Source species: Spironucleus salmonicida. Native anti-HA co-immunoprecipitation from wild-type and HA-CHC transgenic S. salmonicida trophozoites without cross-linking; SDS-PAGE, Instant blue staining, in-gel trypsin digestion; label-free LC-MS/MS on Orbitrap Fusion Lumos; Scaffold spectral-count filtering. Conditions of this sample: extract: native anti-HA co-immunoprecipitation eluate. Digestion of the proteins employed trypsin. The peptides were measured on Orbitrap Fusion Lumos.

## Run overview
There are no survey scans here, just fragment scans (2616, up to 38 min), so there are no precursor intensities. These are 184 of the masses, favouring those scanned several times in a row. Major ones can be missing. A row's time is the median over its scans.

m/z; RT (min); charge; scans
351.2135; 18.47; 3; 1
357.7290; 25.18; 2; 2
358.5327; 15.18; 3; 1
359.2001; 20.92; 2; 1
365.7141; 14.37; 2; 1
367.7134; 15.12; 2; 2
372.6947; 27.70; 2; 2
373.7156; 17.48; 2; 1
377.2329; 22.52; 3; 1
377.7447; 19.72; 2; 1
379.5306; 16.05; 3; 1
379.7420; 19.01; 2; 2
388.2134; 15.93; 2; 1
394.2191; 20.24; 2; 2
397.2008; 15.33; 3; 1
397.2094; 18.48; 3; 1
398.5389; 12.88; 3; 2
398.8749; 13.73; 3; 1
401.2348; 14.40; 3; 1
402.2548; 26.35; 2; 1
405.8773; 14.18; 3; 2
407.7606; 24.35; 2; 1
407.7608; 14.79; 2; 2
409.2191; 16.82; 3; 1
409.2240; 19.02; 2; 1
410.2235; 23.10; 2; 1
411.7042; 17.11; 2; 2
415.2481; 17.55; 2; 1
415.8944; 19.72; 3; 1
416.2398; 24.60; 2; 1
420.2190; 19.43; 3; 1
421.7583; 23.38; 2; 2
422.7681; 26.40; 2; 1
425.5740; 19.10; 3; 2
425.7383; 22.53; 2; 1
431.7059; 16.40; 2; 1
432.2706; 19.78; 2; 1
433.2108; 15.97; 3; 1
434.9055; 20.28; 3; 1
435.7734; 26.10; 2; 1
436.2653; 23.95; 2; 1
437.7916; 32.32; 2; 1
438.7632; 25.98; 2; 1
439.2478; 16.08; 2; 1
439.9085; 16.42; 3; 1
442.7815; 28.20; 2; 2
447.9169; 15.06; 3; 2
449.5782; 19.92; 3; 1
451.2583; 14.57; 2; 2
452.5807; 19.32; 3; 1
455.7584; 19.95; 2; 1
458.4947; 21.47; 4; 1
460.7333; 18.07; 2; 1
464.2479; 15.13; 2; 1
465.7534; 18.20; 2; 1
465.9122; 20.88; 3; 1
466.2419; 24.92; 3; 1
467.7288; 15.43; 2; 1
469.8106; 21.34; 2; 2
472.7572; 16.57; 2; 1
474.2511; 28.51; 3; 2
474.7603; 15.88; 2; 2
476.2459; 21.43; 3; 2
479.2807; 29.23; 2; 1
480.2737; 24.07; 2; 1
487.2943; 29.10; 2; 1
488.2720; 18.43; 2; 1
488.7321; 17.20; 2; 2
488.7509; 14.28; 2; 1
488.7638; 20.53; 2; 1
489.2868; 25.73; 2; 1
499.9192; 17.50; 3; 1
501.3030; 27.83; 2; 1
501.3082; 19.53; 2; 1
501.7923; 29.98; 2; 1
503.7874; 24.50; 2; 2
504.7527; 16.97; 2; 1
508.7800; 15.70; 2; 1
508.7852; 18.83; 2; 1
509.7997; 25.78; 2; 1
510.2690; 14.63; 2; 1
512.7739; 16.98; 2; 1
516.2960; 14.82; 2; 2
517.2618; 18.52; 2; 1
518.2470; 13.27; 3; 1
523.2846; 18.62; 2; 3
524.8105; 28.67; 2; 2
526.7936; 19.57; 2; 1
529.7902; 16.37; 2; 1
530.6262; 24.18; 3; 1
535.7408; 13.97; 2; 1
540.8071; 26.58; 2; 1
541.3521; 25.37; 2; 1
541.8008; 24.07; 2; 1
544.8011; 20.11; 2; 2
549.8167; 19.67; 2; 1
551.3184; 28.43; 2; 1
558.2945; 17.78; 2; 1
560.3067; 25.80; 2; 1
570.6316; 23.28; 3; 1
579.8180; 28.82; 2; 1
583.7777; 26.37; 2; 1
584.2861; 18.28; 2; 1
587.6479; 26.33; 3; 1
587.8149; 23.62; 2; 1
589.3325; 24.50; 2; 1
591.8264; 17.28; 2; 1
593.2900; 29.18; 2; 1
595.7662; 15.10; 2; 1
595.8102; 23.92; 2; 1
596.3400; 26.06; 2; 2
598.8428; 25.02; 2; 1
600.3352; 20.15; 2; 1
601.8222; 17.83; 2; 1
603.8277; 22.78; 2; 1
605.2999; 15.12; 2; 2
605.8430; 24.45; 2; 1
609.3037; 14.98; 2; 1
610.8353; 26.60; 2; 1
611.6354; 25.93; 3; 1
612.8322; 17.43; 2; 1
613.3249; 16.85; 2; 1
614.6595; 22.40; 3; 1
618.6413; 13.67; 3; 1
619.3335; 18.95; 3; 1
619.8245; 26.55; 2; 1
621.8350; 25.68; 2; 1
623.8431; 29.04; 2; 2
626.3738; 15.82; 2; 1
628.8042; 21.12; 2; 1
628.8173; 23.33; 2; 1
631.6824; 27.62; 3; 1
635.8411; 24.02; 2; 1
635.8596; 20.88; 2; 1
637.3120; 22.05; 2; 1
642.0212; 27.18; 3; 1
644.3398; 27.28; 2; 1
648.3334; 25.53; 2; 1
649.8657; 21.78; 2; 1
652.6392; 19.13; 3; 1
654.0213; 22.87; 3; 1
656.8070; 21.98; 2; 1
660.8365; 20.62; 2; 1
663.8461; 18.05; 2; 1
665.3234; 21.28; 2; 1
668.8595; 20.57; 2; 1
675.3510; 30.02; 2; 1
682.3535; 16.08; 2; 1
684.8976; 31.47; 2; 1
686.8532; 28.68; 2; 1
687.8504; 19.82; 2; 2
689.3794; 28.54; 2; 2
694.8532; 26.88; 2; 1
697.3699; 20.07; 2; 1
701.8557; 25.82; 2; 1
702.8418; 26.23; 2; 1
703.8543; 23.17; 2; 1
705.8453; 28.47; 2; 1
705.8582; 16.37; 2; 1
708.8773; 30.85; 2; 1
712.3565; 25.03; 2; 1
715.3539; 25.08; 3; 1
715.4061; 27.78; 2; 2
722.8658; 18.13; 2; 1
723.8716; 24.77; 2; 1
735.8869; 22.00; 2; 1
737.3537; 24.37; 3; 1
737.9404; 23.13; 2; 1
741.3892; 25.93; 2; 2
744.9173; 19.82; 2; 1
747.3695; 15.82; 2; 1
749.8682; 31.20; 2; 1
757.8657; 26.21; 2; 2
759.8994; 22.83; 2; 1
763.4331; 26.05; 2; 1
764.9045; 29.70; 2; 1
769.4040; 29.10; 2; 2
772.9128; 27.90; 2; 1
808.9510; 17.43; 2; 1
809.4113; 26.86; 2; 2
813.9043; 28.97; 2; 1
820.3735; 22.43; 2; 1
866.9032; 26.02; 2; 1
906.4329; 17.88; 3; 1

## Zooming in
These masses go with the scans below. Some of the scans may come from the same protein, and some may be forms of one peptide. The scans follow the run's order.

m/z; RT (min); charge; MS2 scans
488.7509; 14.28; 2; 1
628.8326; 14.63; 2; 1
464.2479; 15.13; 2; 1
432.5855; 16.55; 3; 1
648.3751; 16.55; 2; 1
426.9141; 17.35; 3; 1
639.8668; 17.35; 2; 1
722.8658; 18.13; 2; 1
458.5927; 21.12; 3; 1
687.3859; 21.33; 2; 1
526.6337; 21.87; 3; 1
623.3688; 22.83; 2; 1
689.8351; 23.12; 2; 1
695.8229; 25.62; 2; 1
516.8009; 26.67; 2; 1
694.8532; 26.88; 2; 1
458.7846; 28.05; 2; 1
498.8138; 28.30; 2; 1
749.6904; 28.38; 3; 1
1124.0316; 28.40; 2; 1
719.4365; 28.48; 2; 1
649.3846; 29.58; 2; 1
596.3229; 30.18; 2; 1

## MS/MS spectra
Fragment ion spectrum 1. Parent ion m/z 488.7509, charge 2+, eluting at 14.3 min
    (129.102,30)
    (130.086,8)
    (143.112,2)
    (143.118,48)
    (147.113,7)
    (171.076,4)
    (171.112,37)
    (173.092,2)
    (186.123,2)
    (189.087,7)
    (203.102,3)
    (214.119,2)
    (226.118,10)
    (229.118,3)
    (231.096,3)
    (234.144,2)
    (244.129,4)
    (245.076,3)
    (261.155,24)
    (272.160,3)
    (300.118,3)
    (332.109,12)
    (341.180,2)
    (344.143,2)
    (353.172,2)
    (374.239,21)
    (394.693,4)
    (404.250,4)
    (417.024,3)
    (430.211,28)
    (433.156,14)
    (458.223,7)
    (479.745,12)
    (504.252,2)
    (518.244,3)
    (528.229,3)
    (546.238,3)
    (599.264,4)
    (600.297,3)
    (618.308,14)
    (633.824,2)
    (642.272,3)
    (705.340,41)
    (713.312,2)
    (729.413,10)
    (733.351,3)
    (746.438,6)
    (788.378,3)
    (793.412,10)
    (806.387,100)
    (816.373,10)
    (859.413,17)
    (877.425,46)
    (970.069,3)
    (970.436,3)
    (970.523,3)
Putative IDs: {"VATSEDLNK": 0.99}
Source protein: Aldehyde-alcohol dehydrogenase (SS50377_16326, K7R8N2)
Ion assignments:
    (129.102,30) y1-H2O
    (130.086,8) y1-NH3
    (143.112,2) unassigned
    (143.118,48) a2
    (147.113,7) y1
    (171.076,4) int TS-H2O
    (171.112,37) b2
    (173.092,2) int AT
    (186.123,2) unassigned
    (189.087,7) int TS
    (203.102,3) unassigned
    (214.119,2) unassigned
    (226.118,10) unassigned
    (229.118,3) int DL
    (231.096,3) unassigned
    (234.144,2) unassigned
    (244.129,4) y2-NH3
    (245.076,3) int ED
    (261.155,24) y2
    (272.160,3) b3
    (300.118,3) unassigned
    (332.109,12) int SED
    (341.180,2) b4-H2O
    (344.143,2) unassigned
    (353.172,2) y6++
    (374.239,21) y3
    (394.693,4) y7-H2O++
    (404.250,4) unassigned
    (417.024,3) unassigned
    (430.211,28) y8-H2O++
    (433.156,14) int TSED
    (458.223,7) unassigned
    (479.745,12) parent-H2O++
    (504.252,2) unassigned
    (518.244,3) unassigned
    (528.229,3) unassigned
    (546.238,3) unassigned
    (599.264,4) unassigned
    (600.297,3) y5-H2O
    (618.308,14) y5
    (633.824,2) unassigned
    (642.272,3) unassigned
    (705.340,41) y6
    (713.312,2) unassigned
    (729.413,10) unassigned
    (733.351,3) unassigned
    (746.438,6) unassigned
    (788.378,3) y7-H2O
    (793.412,10) unassigned
    (806.387,100) y7
    (816.373,10) unassigned
    (859.413,17) y8-H2O
    (877.425,46) y8
    (970.069,3) unassigned
    (970.436,3) unassigned
    (970.523,3) unassigned

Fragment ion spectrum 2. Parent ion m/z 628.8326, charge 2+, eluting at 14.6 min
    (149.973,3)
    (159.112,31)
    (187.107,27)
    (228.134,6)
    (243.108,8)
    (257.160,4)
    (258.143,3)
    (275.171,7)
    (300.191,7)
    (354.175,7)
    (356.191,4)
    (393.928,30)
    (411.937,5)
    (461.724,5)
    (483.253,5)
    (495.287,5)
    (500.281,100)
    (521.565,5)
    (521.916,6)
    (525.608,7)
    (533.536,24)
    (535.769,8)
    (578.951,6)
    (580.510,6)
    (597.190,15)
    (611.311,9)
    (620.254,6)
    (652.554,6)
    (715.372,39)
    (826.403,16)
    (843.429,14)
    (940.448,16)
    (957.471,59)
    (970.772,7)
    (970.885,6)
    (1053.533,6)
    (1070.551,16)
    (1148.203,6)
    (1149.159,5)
Putative IDs: {"SVINQSQPQQK": 0.99}
Source protein: Uncharacterized protein (SS50377_16442, V6LJD6)
Ion assignments:
    (149.973,3) unassigned
    (159.112,31) a2
    (187.107,27) b2
    (228.134,6) int IN
    (243.108,8) int NQ
    (257.160,4) y2-H2O
    (258.143,3) y2-NH3
    (275.171,7) y2
    (300.191,7) b3
    (354.175,7) int QPQ
    (356.191,4) int INQ
    (393.928,30) unassigned
    (411.937,5) unassigned
    (461.724,5) unassigned
    (483.253,5) y4-NH3
    (495.287,5) unassigned
    (500.281,100) y4
    (521.565,5) unassigned
    (521.916,6) unassigned
    (525.608,7) unassigned
    (533.536,24) unassigned
    (535.769,8) unassigned
    (578.951,6) unassigned
    (580.510,6) unassigned
    (597.190,15) unassigned
    (611.311,9) b6-H2O
    (620.254,6) unassigned
    (652.554,6) unassigned
    (715.372,39) y6
    (826.403,16) y7-NH3
    (843.429,14) y7
    (940.448,16) y8-NH3
    (957.471,59) y8
    (970.772,7) unassigned
    (970.885,6) unassigned
    (1053.533,6) y9-NH3
    (1070.551,16) y9
    (1148.203,6) unassigned
    (1149.159,5) unassigned

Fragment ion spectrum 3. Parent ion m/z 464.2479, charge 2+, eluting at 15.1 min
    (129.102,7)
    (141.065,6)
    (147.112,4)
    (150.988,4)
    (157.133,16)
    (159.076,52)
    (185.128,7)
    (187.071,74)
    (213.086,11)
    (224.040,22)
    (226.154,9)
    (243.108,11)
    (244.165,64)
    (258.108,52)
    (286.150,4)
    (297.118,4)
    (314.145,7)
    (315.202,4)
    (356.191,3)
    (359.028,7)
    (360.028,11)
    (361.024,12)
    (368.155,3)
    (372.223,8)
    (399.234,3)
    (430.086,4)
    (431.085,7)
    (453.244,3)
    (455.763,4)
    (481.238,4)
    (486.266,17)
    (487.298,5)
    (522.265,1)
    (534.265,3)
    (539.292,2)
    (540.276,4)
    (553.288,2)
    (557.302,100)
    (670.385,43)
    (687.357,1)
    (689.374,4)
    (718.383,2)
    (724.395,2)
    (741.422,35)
Putative IDs: {"DAAIANGAPK": 0.99}
Source protein: Aldehyde-alcohol dehydrogenase (SS50377_16326, K7R8N2)
Ion assignments:
    (129.102,7) y1-H2O
    (141.065,6) unassigned
    (147.112,4) y1
    (150.988,4) unassigned
    (157.133,16) int AI-CO
    (159.076,52) a2
    (185.128,7) int AI
    (187.071,74) b2
    (213.086,11) unassigned
    (224.040,22) unassigned
    (226.154,9) y2-H2O
    (243.108,11) int ANG
    (244.165,64) y2
    (258.108,52) b3
    (286.150,4) unassigned
    (297.118,4) unassigned
    (314.145,7) int ANGA
    (315.202,4) y3
    (356.191,3) int IANG
    (359.028,7) unassigned
    (360.028,11) unassigned
    (361.024,12) unassigned
    (368.155,3) unassigned
    (372.223,8) y4
    (399.234,3) unassigned
    (430.086,4) unassigned
    (431.085,7) unassigned
    (453.244,3) unassigned
    (455.763,4) unassigned
    (481.238,4) unassigned
    (486.266,17) y5
    (487.298,5) unassigned
    (522.265,1) unassigned
    (534.265,3) unassigned
    (539.292,2) unassigned
    (540.276,4) y6-NH3
    (553.288,2) unassigned
    (557.302,100) y6
    (670.385,43) y7
    (687.357,1) unassigned
    (689.374,4) unassigned
    (718.383,2) unassigned
    (724.395,2) y8-NH3
    (741.422,35) y8

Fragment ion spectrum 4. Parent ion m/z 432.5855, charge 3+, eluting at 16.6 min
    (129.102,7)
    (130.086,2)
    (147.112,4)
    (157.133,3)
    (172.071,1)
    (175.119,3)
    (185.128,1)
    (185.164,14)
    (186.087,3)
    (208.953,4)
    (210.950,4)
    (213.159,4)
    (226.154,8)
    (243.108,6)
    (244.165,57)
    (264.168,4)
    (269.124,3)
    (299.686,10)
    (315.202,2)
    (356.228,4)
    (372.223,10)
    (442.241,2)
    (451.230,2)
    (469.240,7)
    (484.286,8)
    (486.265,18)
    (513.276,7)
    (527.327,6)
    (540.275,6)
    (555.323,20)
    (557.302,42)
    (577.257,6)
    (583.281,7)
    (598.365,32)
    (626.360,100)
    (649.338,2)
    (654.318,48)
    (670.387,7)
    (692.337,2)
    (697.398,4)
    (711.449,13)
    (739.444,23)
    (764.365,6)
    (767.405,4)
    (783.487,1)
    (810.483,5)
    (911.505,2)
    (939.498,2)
Against scan 3, this peptide measures about 368.25 Da heavier. Recurring here: scan 3's y1, y2, y3, y4, y5, y6 and y7. Shifted by that mass: scan 3's b2 to 555.32 (b5 here), b3 to 626.36 (b6 here).
Putative IDs: {"IVRDAAIANGAPK": 0.99}
Source protein: Aldehyde-alcohol dehydrogenase (SS50377_16326, K7R8N2)
Ion assignments:
    (129.102,7) y1-H2O
    (130.086,2) y1-NH3
    (147.112,4) y1
    (157.133,3) int AI-CO
    (172.071,1) int NG
    (175.119,3) unassigned
    (185.128,1) int AI
    (185.164,14) a2
    (186.087,3) int AN
    (208.953,4) unassigned
    (210.950,4) unassigned
    (213.159,4) b2
    (226.154,8) y2-H2O
    (243.108,6) int ANG
    (244.165,57) y2
    (264.168,4) unassigned
    (269.124,3) unassigned
    (299.686,10) unassigned
    (315.202,2) y3
    (356.228,4) unassigned
    (372.223,10) y4
    (442.241,2) int VRDA
    (451.230,2) unassigned
    (469.240,7) y5-NH3
    (484.286,8) b4
    (486.265,18) y5
    (513.276,7) unassigned
    (527.327,6) a5
    (540.275,6) y6-NH3
    (555.323,20) b5
    (557.302,42) y6
    (577.257,6) unassigned
    (583.281,7) unassigned
    (598.365,32) a6
    (626.360,100) b6
    (649.338,2) unassigned
    (654.318,48) unassigned
    (670.387,7) y7
    (692.337,2) unassigned
    (697.398,4) unassigned
    (711.449,13) a7
    (739.444,23) b7
    (764.365,6) unassigned
    (767.405,4) unassigned
    (783.487,1) unassigned
    (810.483,5) b8
    (911.505,2) unassigned
    (939.498,2) unassigned

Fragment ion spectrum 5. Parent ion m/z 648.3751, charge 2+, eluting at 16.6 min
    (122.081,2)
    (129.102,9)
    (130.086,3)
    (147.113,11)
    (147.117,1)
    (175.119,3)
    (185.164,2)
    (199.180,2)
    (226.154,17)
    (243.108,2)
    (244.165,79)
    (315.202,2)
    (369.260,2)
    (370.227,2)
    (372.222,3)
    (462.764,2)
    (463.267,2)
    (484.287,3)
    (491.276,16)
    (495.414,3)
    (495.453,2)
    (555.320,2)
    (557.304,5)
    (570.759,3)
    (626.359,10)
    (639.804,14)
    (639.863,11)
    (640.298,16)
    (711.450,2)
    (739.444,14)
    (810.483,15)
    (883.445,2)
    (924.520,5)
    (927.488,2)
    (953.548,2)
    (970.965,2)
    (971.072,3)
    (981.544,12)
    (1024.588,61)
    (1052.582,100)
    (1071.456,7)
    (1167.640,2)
Same neutral mass as scan 4, at another charge and at about the same time. Recurring here: scan 4's b6, b7, b8, y1, y2, y3, y4 and y6.
Putative IDs: {"IVRDAAIANGAPK": 0.99}
Source protein: Aldehyde-alcohol dehydrogenase (SS50377_16326, K7R8N2)
Ion assignments:
    (122.081,2) unassigned
    (129.102,9) y1-H2O
    (130.086,3) y1-NH3
    (147.113,11) y1
    (147.117,1) unassigned
    (175.119,3) unassigned
    (185.164,2) a2
    (199.180,2) unassigned
    (226.154,17) y2-H2O
    (243.108,2) int ANG
    (244.165,79) y2
    (315.202,2) y3
    (369.260,2) b3
    (370.227,2) b7++
    (372.222,3) y4
    (462.764,2) b9++
    (463.267,2) unassigned
    (484.287,3) b4
    (491.276,16) b10++
    (495.414,3) unassigned
    (495.453,2) unassigned
    (555.320,2) b5
    (557.304,5) y6
    (570.759,3) unassigned
    (626.359,10) b6
    (639.804,14) unassigned
    (639.863,11) parent-NH3++
    (640.298,16) unassigned
    (711.450,2) a7
    (739.444,14) b7
    (810.483,15) b8
    (883.445,2) unassigned
    (924.520,5) b9
    (927.488,2) y10
    (953.548,2) a10
    (970.965,2) unassigned
    (971.072,3) unassigned
    (981.544,12) b10
    (1024.588,61) a11
    (1052.582,100) b11
    (1071.456,7) unassigned
    (1167.640,2) unassigned

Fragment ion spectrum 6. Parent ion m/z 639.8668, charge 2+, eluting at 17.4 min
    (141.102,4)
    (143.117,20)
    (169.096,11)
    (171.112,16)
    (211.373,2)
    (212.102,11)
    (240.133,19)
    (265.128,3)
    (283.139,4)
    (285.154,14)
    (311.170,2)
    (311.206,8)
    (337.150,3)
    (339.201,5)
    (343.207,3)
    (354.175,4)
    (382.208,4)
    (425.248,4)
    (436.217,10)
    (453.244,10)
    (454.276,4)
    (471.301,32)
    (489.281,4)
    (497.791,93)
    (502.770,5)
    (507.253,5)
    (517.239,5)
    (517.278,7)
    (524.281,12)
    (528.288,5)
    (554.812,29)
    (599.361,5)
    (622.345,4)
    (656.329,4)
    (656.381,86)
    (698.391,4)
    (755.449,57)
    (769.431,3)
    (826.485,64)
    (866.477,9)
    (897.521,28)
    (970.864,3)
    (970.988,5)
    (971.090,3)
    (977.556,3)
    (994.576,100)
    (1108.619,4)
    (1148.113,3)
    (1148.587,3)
Putative IDs: {"GLNPAAVGQPARK": 0.99}
Source protein: Aldehyde-alcohol dehydrogenase (SS50377_16326, K7R8N2)
Ion assignments:
    (141.102,4) int PA-CO
    (143.117,20) a2
    (169.096,11) int PA
    (171.112,16) b2
    (211.373,2) unassigned
    (212.102,11) int NP
    (240.133,19) int PAA
    (265.128,3) unassigned
    (283.139,4) int NPA
    (285.154,14) b3
    (311.170,2) unassigned
    (311.206,8) unassigned
    (337.150,3) unassigned
    (339.201,5) int PAAV
    (343.207,3) unassigned
    (354.175,4) int NPAA
    (382.208,4) b4
    (425.248,4) a5
    (436.217,10) b5-NH3
    (453.244,10) b5
    (454.276,4) y4-NH3
    (471.301,32) y4
    (489.281,4) y10-NH3++
    (497.791,93) y10++
    (502.770,5) unassigned
    (507.253,5) b6-NH3
    (517.239,5) unassigned
    (517.278,7) unassigned
    (524.281,12) b6
    (528.288,5) unassigned
    (554.812,29) y11++
    (599.361,5) y5
    (622.345,4) unassigned
    (656.329,4) unassigned
    (656.381,86) y6
    (698.391,4) unassigned
    (755.449,57) y7
    (769.431,3) unassigned
    (826.485,64) y8
    (866.477,9) unassigned
    (897.521,28) y9
    (970.864,3) unassigned
    (970.988,5) unassigned
    (971.090,3) unassigned
    (977.556,3) y10-NH3
    (994.576,100) y10
    (1108.619,4) y11
    (1148.113,3) unassigned
    (1148.587,3) unassigned

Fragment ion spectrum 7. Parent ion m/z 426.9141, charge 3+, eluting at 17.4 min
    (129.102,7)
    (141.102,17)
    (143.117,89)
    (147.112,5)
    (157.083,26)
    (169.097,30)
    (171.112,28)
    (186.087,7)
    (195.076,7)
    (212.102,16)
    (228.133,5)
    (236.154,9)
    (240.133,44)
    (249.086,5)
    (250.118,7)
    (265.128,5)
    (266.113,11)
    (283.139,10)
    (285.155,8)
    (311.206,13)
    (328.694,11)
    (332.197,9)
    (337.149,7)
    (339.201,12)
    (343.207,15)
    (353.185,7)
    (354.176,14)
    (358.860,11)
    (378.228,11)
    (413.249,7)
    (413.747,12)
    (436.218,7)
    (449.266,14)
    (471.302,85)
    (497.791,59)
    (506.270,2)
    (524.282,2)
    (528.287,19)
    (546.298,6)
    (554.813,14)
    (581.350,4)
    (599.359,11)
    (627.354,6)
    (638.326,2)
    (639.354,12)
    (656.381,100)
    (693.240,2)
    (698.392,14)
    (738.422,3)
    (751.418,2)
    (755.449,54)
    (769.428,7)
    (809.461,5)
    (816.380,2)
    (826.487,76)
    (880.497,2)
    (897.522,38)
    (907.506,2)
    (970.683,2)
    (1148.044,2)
The same neutral mass as scan 6, at another charge and at about the same time. Recurring here: that scan's y4, y5, y6, y7, y8, y9, y10++ and y11++.
Putative IDs: {"GLNPAAVGQPARK": 0.99}
Source protein: Aldehyde-alcohol dehydrogenase (SS50377_16326, K7R8N2)
Ion assignments:
    (129.102,7) y1-H2O
    (141.102,17) int PA-CO
    (143.117,89) a2
    (147.112,5) y1
    (157.083,26) unassigned
    (169.097,30) int PA
    (171.112,28) b2
    (186.087,7) int GQ
    (195.076,7) unassigned
    (212.102,16) int NP
    (228.133,5) int LN
    (236.154,9) y4++
    (240.133,44) int PAA
    (249.086,5) unassigned
    (250.118,7) unassigned
    (265.128,5) unassigned
    (266.113,11) unassigned
    (283.139,10) int NPA
    (285.155,8) b3
    (311.206,13) unassigned
    (328.694,11) y6++
    (332.197,9) y10+++
    (337.149,7) unassigned
    (339.201,12) int PAAV
    (343.207,15) unassigned
    (353.185,7) unassigned
    (354.176,14) int NPAA
    (358.860,11) unassigned
    (378.228,11) y7++
    (413.249,7) unassigned
    (413.747,12) y8++
    (436.218,7) b5-NH3
    (449.266,14) y9++
    (471.302,85) y4
    (497.791,59) y10++
    (506.270,2) b6-H2O
    (524.282,2) b6
    (528.287,19) unassigned
    (546.298,6) y11-NH3++
    (554.813,14) y11++
    (581.350,4) unassigned
    (599.359,11) y5
    (627.354,6) unassigned
    (638.326,2) unassigned
    (639.354,12) y6-NH3
    (656.381,100) y6
    (693.240,2) unassigned
    (698.392,14) unassigned
    (738.422,3) y7-NH3
    (751.418,2) unassigned
    (755.449,54) y7
    (769.428,7) unassigned
    (809.461,5) y8-NH3
    (816.380,2) unassigned
    (826.487,76) y8
    (880.497,2) y9-NH3
    (897.522,38) y9
    (907.506,2) unassigned
    (970.683,2) unassigned
    (1148.044,2) unassigned

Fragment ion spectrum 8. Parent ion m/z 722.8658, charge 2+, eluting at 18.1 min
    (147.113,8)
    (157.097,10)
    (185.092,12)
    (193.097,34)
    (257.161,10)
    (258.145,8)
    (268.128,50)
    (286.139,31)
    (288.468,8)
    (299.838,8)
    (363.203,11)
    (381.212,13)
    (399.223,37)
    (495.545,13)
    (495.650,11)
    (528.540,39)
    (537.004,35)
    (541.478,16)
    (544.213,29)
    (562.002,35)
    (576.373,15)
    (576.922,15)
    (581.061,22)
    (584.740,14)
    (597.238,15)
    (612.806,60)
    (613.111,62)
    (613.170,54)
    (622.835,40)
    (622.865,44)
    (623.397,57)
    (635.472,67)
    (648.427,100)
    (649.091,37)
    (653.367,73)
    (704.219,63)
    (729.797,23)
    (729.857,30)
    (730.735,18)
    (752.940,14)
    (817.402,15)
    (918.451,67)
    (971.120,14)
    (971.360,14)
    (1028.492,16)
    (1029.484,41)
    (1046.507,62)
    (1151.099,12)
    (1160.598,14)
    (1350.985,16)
Putative IDs: {"SPTIQTEDNAIQK": 0.99}
Source protein: Uncharacterized protein (SS50377_14751, V6LLU9)
Ion assignments:
    (147.113,8) y1
    (157.097,10) a2
    (185.092,12) b2
    (193.097,34) unassigned
    (257.161,10) y2-H2O
    (258.145,8) a3
    (268.128,50) b3-H2O
    (286.139,31) b3
    (288.468,8) unassigned
    (299.838,8) unassigned
    (363.203,11) unassigned
    (381.212,13) b4-H2O
    (399.223,37) b4
    (495.545,13) unassigned
    (495.650,11) unassigned
    (528.540,39) unassigned
    (537.004,35) unassigned
    (541.478,16) unassigned
    (544.213,29) unassigned
    (562.002,35) unassigned
    (576.373,15) unassigned
    (576.922,15) unassigned
    (581.061,22) unassigned
    (584.740,14) unassigned
    (597.238,15) unassigned
    (612.806,60) unassigned
    (613.111,62) unassigned
    (613.170,54) unassigned
    (622.835,40) unassigned
    (622.865,44) unassigned
    (623.397,57) unassigned
    (635.472,67) unassigned
    (648.427,100) unassigned
    (649.091,37) unassigned
    (653.367,73) unassigned
    (704.219,63) unassigned
    (729.797,23) unassigned
    (729.857,30) unassigned
    (730.735,18) unassigned
    (752.940,14) unassigned
    (817.402,15) y7
    (918.451,67) y8
    (971.120,14) unassigned
    (971.360,14) unassigned
    (1028.492,16) y9-H2O
    (1029.484,41) y9-NH3
    (1046.507,62) y9
    (1151.099,12) unassigned
    (1160.598,14) unassigned
    (1350.985,16) unassigned

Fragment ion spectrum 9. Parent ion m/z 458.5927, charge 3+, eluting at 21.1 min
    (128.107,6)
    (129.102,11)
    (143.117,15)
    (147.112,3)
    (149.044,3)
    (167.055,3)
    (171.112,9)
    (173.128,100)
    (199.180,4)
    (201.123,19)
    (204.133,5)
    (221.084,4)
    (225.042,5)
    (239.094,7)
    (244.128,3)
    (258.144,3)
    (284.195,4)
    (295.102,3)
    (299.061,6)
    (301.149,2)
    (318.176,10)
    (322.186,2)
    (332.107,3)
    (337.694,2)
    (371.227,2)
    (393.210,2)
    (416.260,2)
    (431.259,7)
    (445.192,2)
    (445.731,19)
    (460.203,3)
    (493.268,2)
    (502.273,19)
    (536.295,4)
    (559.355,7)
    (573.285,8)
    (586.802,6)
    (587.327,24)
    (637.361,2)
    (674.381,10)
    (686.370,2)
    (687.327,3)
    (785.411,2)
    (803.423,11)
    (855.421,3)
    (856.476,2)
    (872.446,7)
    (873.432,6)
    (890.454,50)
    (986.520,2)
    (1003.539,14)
Putative IDs: {"TVGLISEDKINGK": 0.99}
Source protein: Aldehyde-alcohol dehydrogenase (SS50377_16326, K7R8N2)
Ion assignments:
    (128.107,6) unassigned
    (129.102,11) y1-H2O
    (143.117,15) int GL-CO
    (147.112,3) y1
    (149.044,3) unassigned
    (167.055,3) unassigned
    (171.112,9) int GL
    (173.128,100) a2
    (199.180,4) unassigned
    (201.123,19) b2
    (204.133,5) y2
    (221.084,4) unassigned
    (225.042,5) unassigned
    (239.094,7) unassigned
    (244.128,3) int DK
    (258.144,3) b3
    (284.195,4) int GLI
    (295.102,3) unassigned
    (299.061,6) unassigned
    (301.149,2) y3-NH3
    (318.176,10) y3
    (322.186,2) unassigned
    (332.107,3) int SED
    (337.694,2) y6++
    (371.227,2) b4
    (393.210,2) y7-H2O++
    (416.260,2) unassigned
    (431.259,7) y4
    (445.192,2) int ISED
    (445.731,19) y8++
    (460.203,3) int SEDK
    (493.268,2) y9-H2O++
    (502.273,19) y9++
    (536.295,4) unassigned
    (559.355,7) y5
    (573.285,8) unassigned
    (586.802,6) unassigned
    (587.327,24) y11++
    (637.361,2) unassigned
    (674.381,10) y6
    (686.370,2) unassigned
    (687.327,3) unassigned
    (785.411,2) y7-H2O
    (803.423,11) y7
    (855.421,3) unassigned
    (856.476,2) unassigned
    (872.446,7) y8-H2O
    (873.432,6) y8-NH3
    (890.454,50) y8
    (986.520,2) y9-NH3
    (1003.539,14) y9

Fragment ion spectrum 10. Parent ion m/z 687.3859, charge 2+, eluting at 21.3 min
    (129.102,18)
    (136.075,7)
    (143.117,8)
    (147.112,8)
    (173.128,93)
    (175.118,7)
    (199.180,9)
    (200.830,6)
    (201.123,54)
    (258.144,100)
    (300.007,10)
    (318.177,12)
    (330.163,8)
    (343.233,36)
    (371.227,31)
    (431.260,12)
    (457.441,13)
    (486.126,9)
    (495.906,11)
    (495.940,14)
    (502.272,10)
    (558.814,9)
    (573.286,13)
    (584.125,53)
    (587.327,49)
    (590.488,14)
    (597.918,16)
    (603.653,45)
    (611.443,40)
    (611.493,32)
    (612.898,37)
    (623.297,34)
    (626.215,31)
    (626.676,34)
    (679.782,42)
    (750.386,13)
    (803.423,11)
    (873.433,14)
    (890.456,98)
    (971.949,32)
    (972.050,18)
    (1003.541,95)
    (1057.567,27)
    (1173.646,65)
The same neutral mass as scan 9, in a different charge state and at about the same time. The peaks in common include that scan's y1, y3, y4, y7, y8, y9, y9++ and y11++.
Putative IDs: {"TVGLISEDKINGK": 0.99}
Source protein: Aldehyde-alcohol dehydrogenase (SS50377_16326, K7R8N2)
Ion assignments:
    (129.102,18) y1-H2O
    (136.075,7) unassigned
    (143.117,8) unassigned
    (147.112,8) y1
    (173.128,93) a2
    (175.118,7) unassigned
    (199.180,9) unassigned
    (200.830,6) unassigned
    (201.123,54) b2
    (258.144,100) b3
    (300.007,10) unassigned
    (318.177,12) y3
    (330.163,8) int ISE
    (343.233,36) a4
    (371.227,31) b4
    (431.260,12) y4
    (457.441,13) unassigned
    (486.126,9) unassigned
    (495.906,11) unassigned
    (495.940,14) unassigned
    (502.272,10) y9++
    (558.814,9) y10++
    (573.286,13) unassigned
    (584.125,53) unassigned
    (587.327,49) y11++
    (590.488,14) unassigned
    (597.918,16) unassigned
    (603.653,45) unassigned
    (611.443,40) unassigned
    (611.493,32) unassigned
    (612.898,37) unassigned
    (623.297,34) unassigned
    (626.215,31) unassigned
    (626.676,34) unassigned
    (679.782,42) unassigned
    (750.386,13) unassigned
    (803.423,11) y7
    (873.433,14) y8-NH3
    (890.456,98) y8
    (971.949,32) unassigned
    (972.050,18) unassigned
    (1003.541,95) y9
    (1057.567,27) unassigned
    (1173.646,65) y11

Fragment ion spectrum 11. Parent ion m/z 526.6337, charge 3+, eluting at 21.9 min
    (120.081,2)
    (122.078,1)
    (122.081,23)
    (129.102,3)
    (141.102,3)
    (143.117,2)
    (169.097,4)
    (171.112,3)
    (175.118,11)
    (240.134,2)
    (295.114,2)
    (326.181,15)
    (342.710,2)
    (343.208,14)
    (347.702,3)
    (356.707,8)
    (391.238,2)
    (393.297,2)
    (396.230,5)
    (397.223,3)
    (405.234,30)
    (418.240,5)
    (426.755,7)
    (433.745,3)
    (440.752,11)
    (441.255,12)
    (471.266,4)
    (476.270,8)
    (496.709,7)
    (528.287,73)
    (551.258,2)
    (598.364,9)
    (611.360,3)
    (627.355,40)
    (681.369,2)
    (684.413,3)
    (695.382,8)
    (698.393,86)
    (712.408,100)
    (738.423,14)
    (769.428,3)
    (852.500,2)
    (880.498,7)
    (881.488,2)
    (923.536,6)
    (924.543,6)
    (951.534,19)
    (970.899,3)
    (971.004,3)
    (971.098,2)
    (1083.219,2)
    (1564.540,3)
Putative IDs: {"TGIRGLNPAAVGQPAR": 0.99}
Source protein: Aldehyde-alcohol dehydrogenase (SS50377_16326, K7R8N2)
Ion assignments:
    (120.081,2) unassigned
    (122.078,1) unassigned
    (122.081,23) unassigned
    (129.102,3) unassigned
    (141.102,3) int PA-CO
    (143.117,2) int GI-CO
    (169.097,4) int PA
    (171.112,3) int GI
    (175.118,11) y1
    (240.134,2) int PAA
    (295.114,2) unassigned
    (326.181,15) y3-NH3
    (342.710,2) unassigned
    (343.208,14) y3
    (347.702,3) b7-H2O++
    (356.707,8) b7++
    (391.238,2) unassigned
    (393.297,2) unassigned
    (396.230,5) b8-H2O++
    (397.223,3) unassigned
    (405.234,30) b8++
    (418.240,5) unassigned
    (426.755,7) unassigned
    (433.745,3) y9++
    (440.752,11) b9++
    (441.255,12) int RGLN
    (471.266,4) y4
    (476.270,8) b10++
    (496.709,7) unassigned
    (528.287,73) y5
    (551.258,2) unassigned
    (598.364,9) b6
    (611.360,3) unassigned
    (627.355,40) y6
    (681.369,2) y7-NH3
    (684.413,3) a7
    (695.382,8) b7-NH3
    (698.393,86) y7
    (712.408,100) b7
    (738.423,14) unassigned
    (769.428,3) y8
    (852.500,2) a9
    (880.498,7) b9
    (881.488,2) unassigned
    (923.536,6) a10
    (924.543,6) a10 isotope
    (951.534,19) b10
    (970.899,3) unassigned
    (971.004,3) unassigned
    (971.098,2) unassigned
    (1083.219,2) unassigned
    (1564.540,3) unassigned

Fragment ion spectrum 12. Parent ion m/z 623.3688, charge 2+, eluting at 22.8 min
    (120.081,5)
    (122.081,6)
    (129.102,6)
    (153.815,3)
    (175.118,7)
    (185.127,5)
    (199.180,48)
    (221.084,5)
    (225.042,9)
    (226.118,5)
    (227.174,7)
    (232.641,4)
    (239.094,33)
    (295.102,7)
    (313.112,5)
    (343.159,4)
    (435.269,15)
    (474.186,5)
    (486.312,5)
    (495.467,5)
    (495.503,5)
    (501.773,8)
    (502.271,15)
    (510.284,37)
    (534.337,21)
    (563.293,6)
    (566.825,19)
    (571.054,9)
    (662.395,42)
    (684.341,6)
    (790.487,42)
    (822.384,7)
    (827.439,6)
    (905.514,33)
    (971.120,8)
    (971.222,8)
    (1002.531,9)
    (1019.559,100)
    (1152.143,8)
Putative IDs: {"LINDKQVFIR": 0.99}
Source protein: Long chain fatty acid CoA ligase (SS50377_17330, S5U492)
Ion assignments:
    (120.081,5) Imm-F
    (122.081,6) unassigned
    (129.102,6) unassigned
    (153.815,3) unassigned
    (175.118,7) y1
    (185.127,5) unassigned
    (199.180,48) a2
    (221.084,5) unassigned
    (225.042,9) unassigned
    (226.118,5) unassigned
    (227.174,7) b2
    (232.641,4) unassigned
    (239.094,33) unassigned
    (295.102,7) unassigned
    (313.112,5) unassigned
    (343.159,4) int IND
    (435.269,15) y3
    (474.186,5) unassigned
    (486.312,5) unassigned
    (495.467,5) unassigned
    (495.503,5) unassigned
    (501.773,8) y8-NH3++
    (502.271,15) unassigned
    (510.284,37) y8++
    (534.337,21) y4
    (563.293,6) unassigned
    (566.825,19) y9++
    (571.054,9) unassigned
    (662.395,42) y5
    (684.341,6) unassigned
    (790.487,42) y6
    (822.384,7) unassigned
    (827.439,6) unassigned
    (905.514,33) y7
    (971.120,8) unassigned
    (971.222,8) unassigned
    (1002.531,9) y8-NH3
    (1019.559,100) y8
    (1152.143,8) unassigned

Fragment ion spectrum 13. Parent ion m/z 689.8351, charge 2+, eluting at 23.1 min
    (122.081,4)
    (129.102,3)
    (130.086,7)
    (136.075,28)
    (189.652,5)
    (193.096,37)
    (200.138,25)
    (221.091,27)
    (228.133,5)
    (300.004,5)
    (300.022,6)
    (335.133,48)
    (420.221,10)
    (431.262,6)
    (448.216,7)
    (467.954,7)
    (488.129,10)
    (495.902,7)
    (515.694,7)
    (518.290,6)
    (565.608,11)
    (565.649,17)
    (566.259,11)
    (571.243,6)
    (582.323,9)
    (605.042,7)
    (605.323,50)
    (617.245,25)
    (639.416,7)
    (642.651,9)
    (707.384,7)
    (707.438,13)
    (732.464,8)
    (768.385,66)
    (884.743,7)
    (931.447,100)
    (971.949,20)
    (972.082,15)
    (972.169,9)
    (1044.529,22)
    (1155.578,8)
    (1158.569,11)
Putative IDs: {"GYNIYYSSGNIK": 0.99}
Source protein: Long chain fatty acid CoA ligase (SS50377_17330, S5U492)
Ion assignments:
    (122.081,4) unassigned
    (129.102,3) y1-H2O
    (130.086,7) y1-NH3
    (136.075,28) Imm-Y
    (189.652,5) unassigned
    (193.096,37) a2
    (200.138,25) int NI-CO
    (221.091,27) b2
    (228.133,5) int NI
    (300.004,5) unassigned
    (300.022,6) unassigned
    (335.133,48) b3
    (420.221,10) a4
    (431.262,6) y4
    (448.216,7) b4
    (467.954,7) unassigned
    (488.129,10) unassigned
    (495.902,7) unassigned
    (515.694,7) unassigned
    (518.290,6) y5
    (565.608,11) unassigned
    (565.649,17) unassigned
    (566.259,11) unassigned
    (571.243,6) unassigned
    (582.323,9) unassigned
    (605.042,7) unassigned
    (605.323,50) y6
    (617.245,25) unassigned
    (639.416,7) unassigned
    (642.651,9) unassigned
    (707.384,7) unassigned
    (707.438,13) unassigned
    (732.464,8) unassigned
    (768.385,66) y7
    (884.743,7) unassigned
    (931.447,100) y8
    (971.949,20) unassigned
    (972.082,15) unassigned
    (972.169,9) unassigned
    (1044.529,22) y9
    (1155.578,8) unassigned
    (1158.569,11) y10

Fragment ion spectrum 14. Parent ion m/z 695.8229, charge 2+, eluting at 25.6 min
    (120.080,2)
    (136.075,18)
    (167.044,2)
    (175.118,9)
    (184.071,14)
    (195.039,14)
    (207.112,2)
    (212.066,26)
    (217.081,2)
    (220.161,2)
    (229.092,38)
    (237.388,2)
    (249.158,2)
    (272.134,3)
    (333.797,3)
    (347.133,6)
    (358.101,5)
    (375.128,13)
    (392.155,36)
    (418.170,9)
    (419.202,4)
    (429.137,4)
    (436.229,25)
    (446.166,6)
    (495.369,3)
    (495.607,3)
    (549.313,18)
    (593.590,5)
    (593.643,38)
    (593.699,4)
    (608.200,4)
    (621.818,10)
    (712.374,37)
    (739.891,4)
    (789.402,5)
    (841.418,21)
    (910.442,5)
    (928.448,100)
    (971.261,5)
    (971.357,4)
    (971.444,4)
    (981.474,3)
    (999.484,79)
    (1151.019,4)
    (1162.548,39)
Putative IDs: {"NNYASEYIFNR": 0.99}
Source protein: Aldehyde-alcohol dehydrogenase (SS50377_16326, K7R8N2)
Ion assignments:
    (120.080,2) Imm-F
    (136.075,18) Imm-Y
    (167.044,2) unassigned
    (175.118,9) y1
    (184.071,14) unassigned
    (195.039,14) unassigned
    (207.112,2) unassigned
    (212.066,26) b2-NH3
    (217.081,2) int SE
    (220.161,2) unassigned
    (229.092,38) b2
    (237.388,2) unassigned
    (249.158,2) unassigned
    (272.134,3) y2-NH3
    (333.797,3) unassigned
    (347.133,6) unassigned
    (358.101,5) unassigned
    (375.128,13) b3-NH3
    (392.155,36) b3
    (418.170,9) unassigned
    (419.202,4) y3-NH3
    (429.137,4) unassigned
    (436.229,25) y3
    (446.166,6) b4-NH3
    (495.369,3) unassigned
    (495.607,3) unassigned
    (549.313,18) y4
    (593.590,5) unassigned
    (593.643,38) unassigned
    (593.699,4) unassigned
    (608.200,4) unassigned
    (621.818,10) unassigned
    (712.374,37) y5
    (739.891,4) unassigned
    (789.402,5) unassigned
    (841.418,21) y6
    (910.442,5) y7-H2O
    (928.448,100) y7
    (971.261,5) unassigned
    (971.357,4) unassigned
    (971.444,4) unassigned
    (981.474,3) y8-H2O
    (999.484,79) y8
    (1151.019,4) unassigned
    (1162.548,39) y9

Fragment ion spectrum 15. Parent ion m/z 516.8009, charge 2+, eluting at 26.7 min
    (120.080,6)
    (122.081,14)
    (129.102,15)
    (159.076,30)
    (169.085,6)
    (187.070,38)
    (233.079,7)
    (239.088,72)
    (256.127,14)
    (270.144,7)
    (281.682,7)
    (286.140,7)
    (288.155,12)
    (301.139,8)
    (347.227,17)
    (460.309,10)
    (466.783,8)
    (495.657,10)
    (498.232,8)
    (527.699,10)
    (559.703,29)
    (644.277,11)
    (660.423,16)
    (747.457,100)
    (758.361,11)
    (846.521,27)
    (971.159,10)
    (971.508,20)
Putative IDs: {"DAVSSIILSK": 0.99}
Source protein: Aldehyde-alcohol dehydrogenase (SS50377_16326, K7R8N2)
Ion assignments:
    (120.080,6) unassigned
    (122.081,14) unassigned
    (129.102,15) y1-H2O
    (159.076,30) a2
    (169.085,6) unassigned
    (187.070,38) b2
    (233.079,7) unassigned
    (239.088,72) unassigned
    (256.127,14) unassigned
    (270.144,7) int SSI-H2O
    (281.682,7) unassigned
    (286.140,7) b3
    (288.155,12) int SSI
    (301.139,8) unassigned
    (347.227,17) y3
    (460.309,10) y4
    (466.783,8) unassigned
    (495.657,10) unassigned
    (498.232,8) unassigned
    (527.699,10) unassigned
    (559.703,29) unassigned
    (644.277,11) unassigned
    (660.423,16) y6
    (747.457,100) y7
    (758.361,11) unassigned
    (846.521,27) y8
    (971.159,10) unassigned
    (971.508,20) unassigned

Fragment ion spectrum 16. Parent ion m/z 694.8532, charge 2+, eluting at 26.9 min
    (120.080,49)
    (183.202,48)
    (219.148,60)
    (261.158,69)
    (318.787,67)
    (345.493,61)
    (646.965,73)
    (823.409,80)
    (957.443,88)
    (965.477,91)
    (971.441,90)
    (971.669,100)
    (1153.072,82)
Putative IDs: {"IFYAASFAANSAR": 0.80}
Source protein: Aldehyde-alcohol dehydrogenase (SS50377_16326, K7R8N2), if the peptide is right
Ion assignments:
    (120.080,49) Imm-F
    (183.202,48) unassigned
    (219.148,60) unassigned
    (261.158,69) b2
    (318.787,67) unassigned
    (345.493,61) unassigned
    (646.965,73) unassigned
    (823.409,80) y8
    (957.443,88) unassigned
    (965.477,91) y10
    (971.441,90) unassigned
    (971.669,100) unassigned
    (1153.072,82) unassigned

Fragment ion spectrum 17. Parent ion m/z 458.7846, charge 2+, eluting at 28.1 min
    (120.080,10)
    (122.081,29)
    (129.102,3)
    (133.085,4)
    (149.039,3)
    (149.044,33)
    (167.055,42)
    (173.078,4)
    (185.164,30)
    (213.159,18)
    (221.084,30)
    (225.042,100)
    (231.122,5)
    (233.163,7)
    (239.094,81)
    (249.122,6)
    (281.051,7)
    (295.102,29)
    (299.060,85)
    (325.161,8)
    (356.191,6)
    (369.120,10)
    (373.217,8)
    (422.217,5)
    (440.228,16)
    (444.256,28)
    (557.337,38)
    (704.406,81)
Putative IDs: {"VLFLAPTR": 0.90}
Source protein: ATP-dependent RNA helicase (SS50377_14638, V6LLC8)
Ion assignments:
    (120.080,10) Imm-F
    (122.081,29) unassigned
    (129.102,3) unassigned
    (133.085,4) unassigned
    (149.039,3) unassigned
    (149.044,33) unassigned
    (167.055,42) unassigned
    (173.078,4) unassigned
    (185.164,30) a2
    (213.159,18) b2
    (221.084,30) unassigned
    (225.042,100) unassigned
    (231.122,5) unassigned
    (233.163,7) unassigned
    (239.094,81) unassigned
    (249.122,6) unassigned
    (281.051,7) unassigned
    (295.102,29) unassigned
    (299.060,85) unassigned
    (325.161,8) unassigned
    (356.191,6) y3-NH3
    (369.120,10) unassigned
    (373.217,8) y3
    (422.217,5) unassigned
    (440.228,16) unassigned
    (444.256,28) y4
    (557.337,38) y5
    (704.406,81) y6

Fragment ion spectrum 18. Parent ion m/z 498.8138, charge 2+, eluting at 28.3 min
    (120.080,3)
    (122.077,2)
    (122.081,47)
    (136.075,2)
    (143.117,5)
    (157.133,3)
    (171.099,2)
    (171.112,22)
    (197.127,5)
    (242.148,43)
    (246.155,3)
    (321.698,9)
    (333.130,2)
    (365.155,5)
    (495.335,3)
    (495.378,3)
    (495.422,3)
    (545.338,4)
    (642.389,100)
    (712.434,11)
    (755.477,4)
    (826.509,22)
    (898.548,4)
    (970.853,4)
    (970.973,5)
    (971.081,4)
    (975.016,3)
Putative IDs: {"VAALPSLIGR": 0.90}
Source protein: Uncharacterized protein (SS50377_14751, V6LLU9)
Ion assignments:
    (120.080,3) unassigned
    (122.077,2) unassigned
    (122.081,47) unassigned
    (136.075,2) unassigned
    (143.117,5) a2
    (157.133,3) unassigned
    (171.099,2) unassigned
    (171.112,22) b2
    (197.127,5) unassigned
    (242.148,43) b3
    (246.155,3) unassigned
    (321.698,9) y6++
    (333.130,2) unassigned
    (365.155,5) unassigned
    (495.335,3) unassigned
    (495.378,3) unassigned
    (495.422,3) unassigned
    (545.338,4) y5
    (642.389,100) y6
    (712.434,11) unassigned
    (755.477,4) y7
    (826.509,22) y8
    (898.548,4) unassigned
    (970.853,4) unassigned
    (970.973,5) unassigned
    (971.081,4) unassigned
    (975.016,3) unassigned

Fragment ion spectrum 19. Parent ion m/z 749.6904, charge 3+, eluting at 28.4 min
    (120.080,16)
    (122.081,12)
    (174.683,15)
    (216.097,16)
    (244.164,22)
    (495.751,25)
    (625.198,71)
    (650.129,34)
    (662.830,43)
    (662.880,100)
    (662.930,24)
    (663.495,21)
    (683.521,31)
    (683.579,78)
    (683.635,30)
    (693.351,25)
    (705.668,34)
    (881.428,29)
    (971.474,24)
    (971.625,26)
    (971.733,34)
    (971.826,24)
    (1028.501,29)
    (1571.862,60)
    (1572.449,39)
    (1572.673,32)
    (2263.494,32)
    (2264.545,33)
Putative IDs: {"SQNYDQPSSVIFTSGTSGFPK": 0.90}
Source protein: Long chain fatty acid CoA ligase (SS50377_17330, S5U492)
Ion assignments:
    (120.080,16) Imm-F
    (122.081,12) unassigned
    (174.683,15) unassigned
    (216.097,16) b2
    (244.164,22) y2
    (495.751,25) unassigned
    (625.198,71) unassigned
    (650.129,34) unassigned
    (662.830,43) unassigned
    (662.880,100) unassigned
    (662.930,24) unassigned
    (663.495,21) unassigned
    (683.521,31) unassigned
    (683.579,78) unassigned
    (683.635,30) unassigned
    (693.351,25) y7
    (705.668,34) unassigned
    (881.428,29) y9
    (971.474,24) unassigned
    (971.625,26) unassigned
    (971.733,34) unassigned
    (971.826,24) unassigned
    (1028.501,29) y10
    (1571.862,60) unassigned
    (1572.449,39) unassigned
    (1572.673,32) unassigned
    (2263.494,32) unassigned
    (2264.545,33) unassigned

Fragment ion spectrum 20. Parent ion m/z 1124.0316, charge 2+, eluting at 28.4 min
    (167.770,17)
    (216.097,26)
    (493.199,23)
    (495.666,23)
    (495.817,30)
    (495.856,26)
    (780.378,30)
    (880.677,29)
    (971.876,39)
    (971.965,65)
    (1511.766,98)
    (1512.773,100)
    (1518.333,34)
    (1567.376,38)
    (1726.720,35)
Putative IDs: {"SQNYDQPSSVIFTSGTSGFPK": 0.60}
Source protein: Long chain fatty acid CoA ligase (SS50377_17330, S5U492), if the peptide is right
Ion assignments:
    (167.770,17) unassigned
    (216.097,26) b2
    (493.199,23) b4
    (495.666,23) unassigned
    (495.817,30) unassigned
    (495.856,26) unassigned
    (780.378,30) y8
    (880.677,29) unassigned
    (971.876,39) unassigned
    (971.965,65) unassigned
    (1511.766,98) y15
    (1512.773,100) y15 isotope
    (1518.333,34) unassigned
    (1567.376,38) unassigned
    (1726.720,35) unassigned

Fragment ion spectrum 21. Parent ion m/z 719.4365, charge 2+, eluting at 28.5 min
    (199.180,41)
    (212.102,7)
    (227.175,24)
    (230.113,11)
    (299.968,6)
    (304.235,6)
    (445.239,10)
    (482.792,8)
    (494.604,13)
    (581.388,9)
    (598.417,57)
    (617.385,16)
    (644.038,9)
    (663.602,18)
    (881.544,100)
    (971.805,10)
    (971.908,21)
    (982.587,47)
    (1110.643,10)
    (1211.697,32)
Putative IDs: {"LITQTPLLINSPK": 0.90}
Source protein: Uncharacterized protein (SS50377_16442, V6LJD6)
Ion assignments:
    (199.180,41) a2
    (212.102,7) int TQ-H2O
    (227.175,24) b2
    (230.113,11) int TQ
    (299.968,6) unassigned
    (304.235,6) unassigned
    (445.239,10) y4
    (482.792,8) y9-H2O++
    (494.604,13) unassigned
    (581.388,9) unassigned
    (598.417,57) unassigned
    (617.385,16) unassigned
    (644.038,9) unassigned
    (663.602,18) unassigned
    (881.544,100) y8
    (971.805,10) unassigned
    (971.908,21) unassigned
    (982.587,47) y9
    (1110.643,10) y10
    (1211.697,32) y11

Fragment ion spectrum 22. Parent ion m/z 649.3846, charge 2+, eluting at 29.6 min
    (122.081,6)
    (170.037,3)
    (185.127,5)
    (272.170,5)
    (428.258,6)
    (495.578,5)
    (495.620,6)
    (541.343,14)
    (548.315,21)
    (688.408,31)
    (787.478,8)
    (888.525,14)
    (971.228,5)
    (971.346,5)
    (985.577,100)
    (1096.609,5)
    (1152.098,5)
Putative IDs: {"LAQPTVFIGVPR": 0.99}
Source protein: Long chain fatty acid CoA ligase (SS50377_17330, S5U492)
Ion assignments:
    (122.081,6) unassigned
    (170.037,3) unassigned
    (185.127,5) b2
    (272.170,5) y2
    (428.258,6) y4
    (495.578,5) unassigned
    (495.620,6) unassigned
    (541.343,14) y5
    (548.315,21) y10-H2O++
    (688.408,31) y6
    (787.478,8) y7
    (888.525,14) y8
    (971.228,5) unassigned
    (971.346,5) unassigned
    (985.577,100) y9
    (1096.609,5) y10-NH3
    (1152.098,5) unassigned

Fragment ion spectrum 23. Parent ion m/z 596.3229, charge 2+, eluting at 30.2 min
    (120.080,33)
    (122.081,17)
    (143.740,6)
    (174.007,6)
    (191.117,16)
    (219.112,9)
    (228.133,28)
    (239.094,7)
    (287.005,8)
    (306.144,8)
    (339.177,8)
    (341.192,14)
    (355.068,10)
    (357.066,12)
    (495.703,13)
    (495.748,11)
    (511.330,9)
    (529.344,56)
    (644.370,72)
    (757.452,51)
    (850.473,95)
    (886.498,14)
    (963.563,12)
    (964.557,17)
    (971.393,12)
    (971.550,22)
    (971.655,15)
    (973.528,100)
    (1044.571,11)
Putative IDs: {"FASELDGLLAR": 0.99}
Source protein: Long chain fatty acid CoA ligase (SS50377_17330, S5U492)
Ion assignments:
    (120.080,33) Imm-F
    (122.081,17) unassigned
    (143.740,6) unassigned
    (174.007,6) unassigned
    (191.117,16) a2
    (219.112,9) b2
    (228.133,28) unassigned
    (239.094,7) unassigned
    (287.005,8) unassigned
    (306.144,8) b3
    (339.177,8) unassigned
    (341.192,14) unassigned
    (355.068,10) unassigned
    (357.066,12) unassigned
    (495.703,13) unassigned
    (495.748,11) unassigned
    (511.330,9) unassigned
    (529.344,56) y5
    (644.370,72) y6
    (757.452,51) y7
    (850.473,95) unassigned
    (886.498,14) y8
    (963.563,12) unassigned
    (964.557,17) unassigned
    (971.393,12) unassigned
    (971.550,22) unassigned
    (971.655,15) unassigned
    (973.528,100) y9
    (1044.571,11) y10

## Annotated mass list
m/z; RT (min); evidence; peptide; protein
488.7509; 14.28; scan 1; VATSEDLNK; Aldehyde-alcohol dehydrogenase (K7R8N2)
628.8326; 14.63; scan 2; SVINQSQPQQK; Uncharacterized protein (V6LJD6)
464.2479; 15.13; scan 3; DAAIANGAPK; Aldehyde-alcohol dehydrogenase (K7R8N2)
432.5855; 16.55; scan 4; IVRDAAIANGAPK; Aldehyde-alcohol dehydrogenase (K7R8N2)
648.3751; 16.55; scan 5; IVRDAAIANGAPK; Aldehyde-alcohol dehydrogenase (K7R8N2)
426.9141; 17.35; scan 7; GLNPAAVGQPARK; Aldehyde-alcohol dehydrogenase (K7R8N2)
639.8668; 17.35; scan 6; GLNPAAVGQPARK; Aldehyde-alcohol dehydrogenase (K7R8N2)
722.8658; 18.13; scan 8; SPTIQTEDNAIQK; Uncharacterized protein (V6LLU9)
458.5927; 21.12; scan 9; TVGLISEDKINGK; Aldehyde-alcohol dehydrogenase (K7R8N2)
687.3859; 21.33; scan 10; TVGLISEDKINGK; Aldehyde-alcohol dehydrogenase (K7R8N2)
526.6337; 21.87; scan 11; TGIRGLNPAAVGQPAR; Aldehyde-alcohol dehydrogenase (K7R8N2)
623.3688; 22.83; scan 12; LINDKQVFIR; Long chain fatty acid CoA ligase (S5U492)
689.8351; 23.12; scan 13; GYNIYYSSGNIK; Long chain fatty acid CoA ligase (S5U492)
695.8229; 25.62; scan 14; NNYASEYIFNR; Aldehyde-alcohol dehydrogenase (K7R8N2)
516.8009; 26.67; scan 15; DAVSSIILSK; Aldehyde-alcohol dehydrogenase (K7R8N2)
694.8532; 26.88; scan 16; IFYAASFAANSAR (uncertain); Aldehyde-alcohol dehydrogenase (K7R8N2), if the peptide is right
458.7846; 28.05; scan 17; VLFLAPTR; ATP-dependent RNA helicase (V6LLC8)
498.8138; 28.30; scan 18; VAALPSLIGR; Uncharacterized protein (V6LLU9)
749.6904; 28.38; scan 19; SQNYDQPSSVIFTSGTSGFPK; Long chain fatty acid CoA ligase (S5U492)
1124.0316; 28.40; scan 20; SQNYDQPSSVIFTSGTSGFPK (uncertain); Long chain fatty acid CoA ligase (S5U492), if the peptide is right
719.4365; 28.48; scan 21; LITQTPLLINSPK; Uncharacterized protein (V6LJD6)
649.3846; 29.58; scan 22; LAQPTVFIGVPR; Long chain fatty acid CoA ligase (S5U492)
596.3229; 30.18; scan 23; FASELDGLLAR; Long chain fatty acid CoA ligase (S5U492)

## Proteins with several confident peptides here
- Scans 1, 3, 4, 5, 6, 7, 9, 10, 11, 14 and 15: 8 peptides of Aldehyde-alcohol dehydrogenase (SS50377_16326, K7R8N2). These scans cover residues 8-16, 74-84, 90-102, 157-169, 234-243 and 298-314 of its 882 residues. Scan 16 may belong here too.
- Scans 2 and 21: 2 peptides of Uncharacterized protein (SS50377_16442, V6LJD6). These scans cover residues 119-131 and 541-551 of its 596 residues.
- Scans 8 and 18: 2 peptides of Uncharacterized protein (SS50377_14751, V6LLU9). These scans cover residues 572-581 and 723-735 of its 787 residues.
- Scans 12, 13, 19, 22 and 23: 5 peptides of Long chain fatty acid CoA ligase (SS50377_17330, S5U492). These scans cover residues 235-244, 265-285, 341-352, 360-371 and 688-698 of its 735 residues. Scan 20 may belong here too.